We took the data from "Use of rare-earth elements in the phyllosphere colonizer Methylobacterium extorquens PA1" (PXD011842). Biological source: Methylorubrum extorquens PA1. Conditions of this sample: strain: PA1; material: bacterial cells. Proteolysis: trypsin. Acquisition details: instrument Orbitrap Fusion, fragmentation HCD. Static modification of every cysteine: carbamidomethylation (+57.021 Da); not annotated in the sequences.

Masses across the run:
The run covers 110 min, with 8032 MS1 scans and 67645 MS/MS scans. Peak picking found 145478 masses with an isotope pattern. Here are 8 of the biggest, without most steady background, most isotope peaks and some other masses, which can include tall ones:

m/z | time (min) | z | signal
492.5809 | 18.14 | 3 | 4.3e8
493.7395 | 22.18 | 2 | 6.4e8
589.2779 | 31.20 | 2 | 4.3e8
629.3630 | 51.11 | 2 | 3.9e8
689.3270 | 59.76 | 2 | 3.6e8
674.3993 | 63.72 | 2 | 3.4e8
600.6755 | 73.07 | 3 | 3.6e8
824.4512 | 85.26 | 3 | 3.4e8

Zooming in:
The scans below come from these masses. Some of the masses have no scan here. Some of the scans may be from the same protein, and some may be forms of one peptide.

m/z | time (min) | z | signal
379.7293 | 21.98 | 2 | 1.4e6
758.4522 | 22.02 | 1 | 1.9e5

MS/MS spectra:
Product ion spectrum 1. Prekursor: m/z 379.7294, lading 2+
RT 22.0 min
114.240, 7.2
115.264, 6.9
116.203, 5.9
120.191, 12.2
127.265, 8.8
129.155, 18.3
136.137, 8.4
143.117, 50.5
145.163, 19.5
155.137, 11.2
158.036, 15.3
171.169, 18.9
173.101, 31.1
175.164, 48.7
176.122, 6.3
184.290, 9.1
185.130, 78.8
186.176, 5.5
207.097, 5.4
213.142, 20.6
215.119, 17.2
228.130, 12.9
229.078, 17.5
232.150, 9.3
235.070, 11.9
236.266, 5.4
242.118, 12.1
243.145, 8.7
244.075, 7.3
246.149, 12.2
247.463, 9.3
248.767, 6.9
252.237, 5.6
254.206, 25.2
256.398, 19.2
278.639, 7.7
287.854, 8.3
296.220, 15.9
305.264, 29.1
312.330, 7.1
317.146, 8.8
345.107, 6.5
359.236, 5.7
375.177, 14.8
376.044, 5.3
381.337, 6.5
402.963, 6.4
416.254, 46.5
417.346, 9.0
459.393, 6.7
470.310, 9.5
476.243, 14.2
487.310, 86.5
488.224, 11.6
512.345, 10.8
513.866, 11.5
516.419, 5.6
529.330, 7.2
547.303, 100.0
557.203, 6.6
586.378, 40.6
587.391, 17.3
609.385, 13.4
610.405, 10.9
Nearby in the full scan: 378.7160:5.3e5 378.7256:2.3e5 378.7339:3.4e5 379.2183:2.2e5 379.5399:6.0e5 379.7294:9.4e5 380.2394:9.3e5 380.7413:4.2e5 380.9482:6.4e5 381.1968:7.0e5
Matched peaks: 246.149 is y2 +AR | 359.236 is y3 +L | 416.254 is y4 +G | 487.310 is y5 +A | 586.378 is y6 +V | 587.391 is y6 13C
Top hit: ATVAGLAR
Conf.: firm, 99%
Protein: 2-isopropylmalate synthase (leuA, A0A2N9AQT8, Methylorubrum extorquens)

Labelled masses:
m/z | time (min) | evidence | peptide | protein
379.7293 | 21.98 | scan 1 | ATVAGLAR | leuA
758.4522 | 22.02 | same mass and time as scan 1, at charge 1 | ATVAGLAR | leuA